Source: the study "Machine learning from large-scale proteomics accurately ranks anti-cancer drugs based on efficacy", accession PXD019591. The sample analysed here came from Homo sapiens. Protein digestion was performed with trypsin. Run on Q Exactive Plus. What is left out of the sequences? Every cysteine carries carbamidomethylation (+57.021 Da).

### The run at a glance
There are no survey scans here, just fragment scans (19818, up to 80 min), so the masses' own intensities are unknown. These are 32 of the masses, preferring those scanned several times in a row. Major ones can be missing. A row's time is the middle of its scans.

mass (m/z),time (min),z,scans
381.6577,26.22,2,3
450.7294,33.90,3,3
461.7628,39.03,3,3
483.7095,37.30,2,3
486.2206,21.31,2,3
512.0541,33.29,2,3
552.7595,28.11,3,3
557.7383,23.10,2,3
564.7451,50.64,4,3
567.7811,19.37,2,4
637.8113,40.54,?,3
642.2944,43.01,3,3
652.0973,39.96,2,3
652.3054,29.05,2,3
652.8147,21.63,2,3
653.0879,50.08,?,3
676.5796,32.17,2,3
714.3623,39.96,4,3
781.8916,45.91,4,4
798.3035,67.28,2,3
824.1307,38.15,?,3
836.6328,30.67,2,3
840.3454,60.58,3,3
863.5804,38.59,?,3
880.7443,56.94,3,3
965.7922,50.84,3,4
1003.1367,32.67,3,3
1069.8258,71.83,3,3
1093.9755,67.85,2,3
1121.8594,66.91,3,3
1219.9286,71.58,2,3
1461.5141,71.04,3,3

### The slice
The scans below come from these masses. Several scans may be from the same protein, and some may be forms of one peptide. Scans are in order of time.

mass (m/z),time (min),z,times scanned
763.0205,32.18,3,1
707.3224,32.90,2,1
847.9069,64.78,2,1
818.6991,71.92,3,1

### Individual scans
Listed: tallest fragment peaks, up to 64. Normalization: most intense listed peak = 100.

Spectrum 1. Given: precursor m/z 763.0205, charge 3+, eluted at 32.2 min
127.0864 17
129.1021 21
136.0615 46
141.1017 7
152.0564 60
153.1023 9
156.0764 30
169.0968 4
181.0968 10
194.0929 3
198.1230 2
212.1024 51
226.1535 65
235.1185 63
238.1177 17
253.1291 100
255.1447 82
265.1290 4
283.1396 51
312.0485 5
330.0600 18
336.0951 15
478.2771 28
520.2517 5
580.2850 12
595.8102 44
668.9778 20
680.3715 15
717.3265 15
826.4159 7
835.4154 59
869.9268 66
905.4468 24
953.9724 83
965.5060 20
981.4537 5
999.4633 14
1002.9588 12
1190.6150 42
Peak identities:
y1	156.0764
y2	253.1291
y4	478.2771
y6	680.3715
y9	965.5060
y11	1190.6150
y11^2	595.8102
y16^2	835.4154
y19^2	1002.9588
b3	212.1024
b4	283.1396
y2-H2O	235.1185
y16-H2O^2	826.4159
y17-H3PO4^2	869.9268
y18-H3PO4^2	905.4468
y19-H3PO4^2	953.9724
b3-H2O	194.0929
b4-H2O	265.1290
b7-H3PO4	520.2517
b12-H3PO4	999.4633
a2	127.0864
a4	255.1447
internal AP-CO	141.1017
internal AP	169.0968
internal PK	226.1535
internal PAS(ph)	336.0951
Sequence: GPGAPAS(ph)PSASHPQGLDTTPKPH
Probability correct: 95%
Competing matches: none close

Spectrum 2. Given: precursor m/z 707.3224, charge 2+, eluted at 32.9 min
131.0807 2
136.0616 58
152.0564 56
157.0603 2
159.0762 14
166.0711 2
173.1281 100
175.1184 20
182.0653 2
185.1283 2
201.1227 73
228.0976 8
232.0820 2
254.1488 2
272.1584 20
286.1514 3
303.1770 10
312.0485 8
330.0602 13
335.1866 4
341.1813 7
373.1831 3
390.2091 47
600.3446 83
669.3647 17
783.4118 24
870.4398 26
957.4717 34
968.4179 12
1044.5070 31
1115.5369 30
Peak identities:
y1	175.1184
y2	303.1770
y3	390.2091
y5	600.3446
y8	968.4179
b2	201.1227
b3	272.1584
y2-NH3	286.1514
y3-NH3	373.1831
y6-H3PO4	669.3647
y6-H3PO4^2	335.1866
y7-H3PO4	783.4118
y8-H3PO4	870.4398
y9-H3PO4	957.4717
y10-H3PO4	1044.5070
y11-H3PO4	1115.5369
b3-H2O	254.1488
b4-H2O	341.1813
a2	173.1281
internal AS-CO	131.0807
internal AS	159.0762
internal LA	185.1283
Sequence: SLASSSNS(ph)PISQR
Probability correct: 99%
Competing matches: none close

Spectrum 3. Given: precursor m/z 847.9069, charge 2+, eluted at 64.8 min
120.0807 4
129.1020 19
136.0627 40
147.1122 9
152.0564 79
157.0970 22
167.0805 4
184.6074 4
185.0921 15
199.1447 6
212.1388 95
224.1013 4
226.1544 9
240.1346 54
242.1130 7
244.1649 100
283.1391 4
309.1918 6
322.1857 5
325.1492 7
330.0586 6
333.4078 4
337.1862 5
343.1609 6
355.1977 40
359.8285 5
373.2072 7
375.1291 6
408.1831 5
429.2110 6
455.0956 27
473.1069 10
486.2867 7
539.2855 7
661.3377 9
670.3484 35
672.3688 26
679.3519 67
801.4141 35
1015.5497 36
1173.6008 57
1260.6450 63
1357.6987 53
Peak identities:
y1	147.1122
y2	244.1649
y3	373.2072
y4	486.2867
y5	672.3688
y6	801.4141
y8	1015.5497
y10	1173.6008
y11	1260.6450
y12	1357.6987
y12^2	679.3519
y1-H2O	129.1020
y2-H2O	226.1544
y3-H2O	355.1977
y12-H2O^2	670.3484
b3-H3PO4	240.1346
b4-H3PO4	337.1862
internal PS-CO	157.0970
internal PS-H2O	167.0805
internal PS	185.0921
internal PSG-H2O	224.1013
internal PSG	242.1130
internal PSGT	343.1609
internal IEW	429.2110
Sequence: GS(ph)LPSGTTIEWLEPK
Probability correct: 99%
Competing matches: none close

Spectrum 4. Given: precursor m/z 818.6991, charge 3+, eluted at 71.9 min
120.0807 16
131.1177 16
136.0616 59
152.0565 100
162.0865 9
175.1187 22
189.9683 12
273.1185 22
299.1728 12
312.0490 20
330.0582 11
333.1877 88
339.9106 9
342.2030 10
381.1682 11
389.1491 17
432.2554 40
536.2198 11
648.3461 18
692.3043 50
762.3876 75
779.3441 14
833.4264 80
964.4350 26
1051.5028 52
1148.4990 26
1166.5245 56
Peak identities:
y1	175.1187
y3	333.1877
y4	432.2554
b3	389.1491
b4	536.2198
b6	692.3043
b7	779.3441
b9	964.4350
y6-H3PO4	648.3461
y7-H3PO4	762.3876
y8-H3PO4	833.4264
y10-H3PO4	1051.5028
y11-H3PO4	1166.5245
internal SGQ	273.1185
internal GQL	299.1728
internal LID	342.2030
immonium F	120.0807
Sequence: LCDFGVSGQLIDSMANS(ph)FVGTR
Probability correct: 99%
Competing matches: none close

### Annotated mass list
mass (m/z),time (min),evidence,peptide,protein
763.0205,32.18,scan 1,GPGAPAS(ph)PSASHPQGLDTTPKPH,ARHGAP4
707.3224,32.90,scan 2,SLASSSNS(ph)PISQR,OSBPL11
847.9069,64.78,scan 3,GS(ph)LPSGTTIEWLEPK,OSBPL11
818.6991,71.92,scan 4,LCDFGVSGQLIDSMANS(ph)FVGTR,MAP2K2 (or a close relative)

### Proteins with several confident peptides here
- Scans 2 and 3: 2 peptides of Oxysterol-binding protein-related protein 11 (OSBPL11, Q9BXB4). These scans cover residues 174-186 and 285-299 of its 747 residues.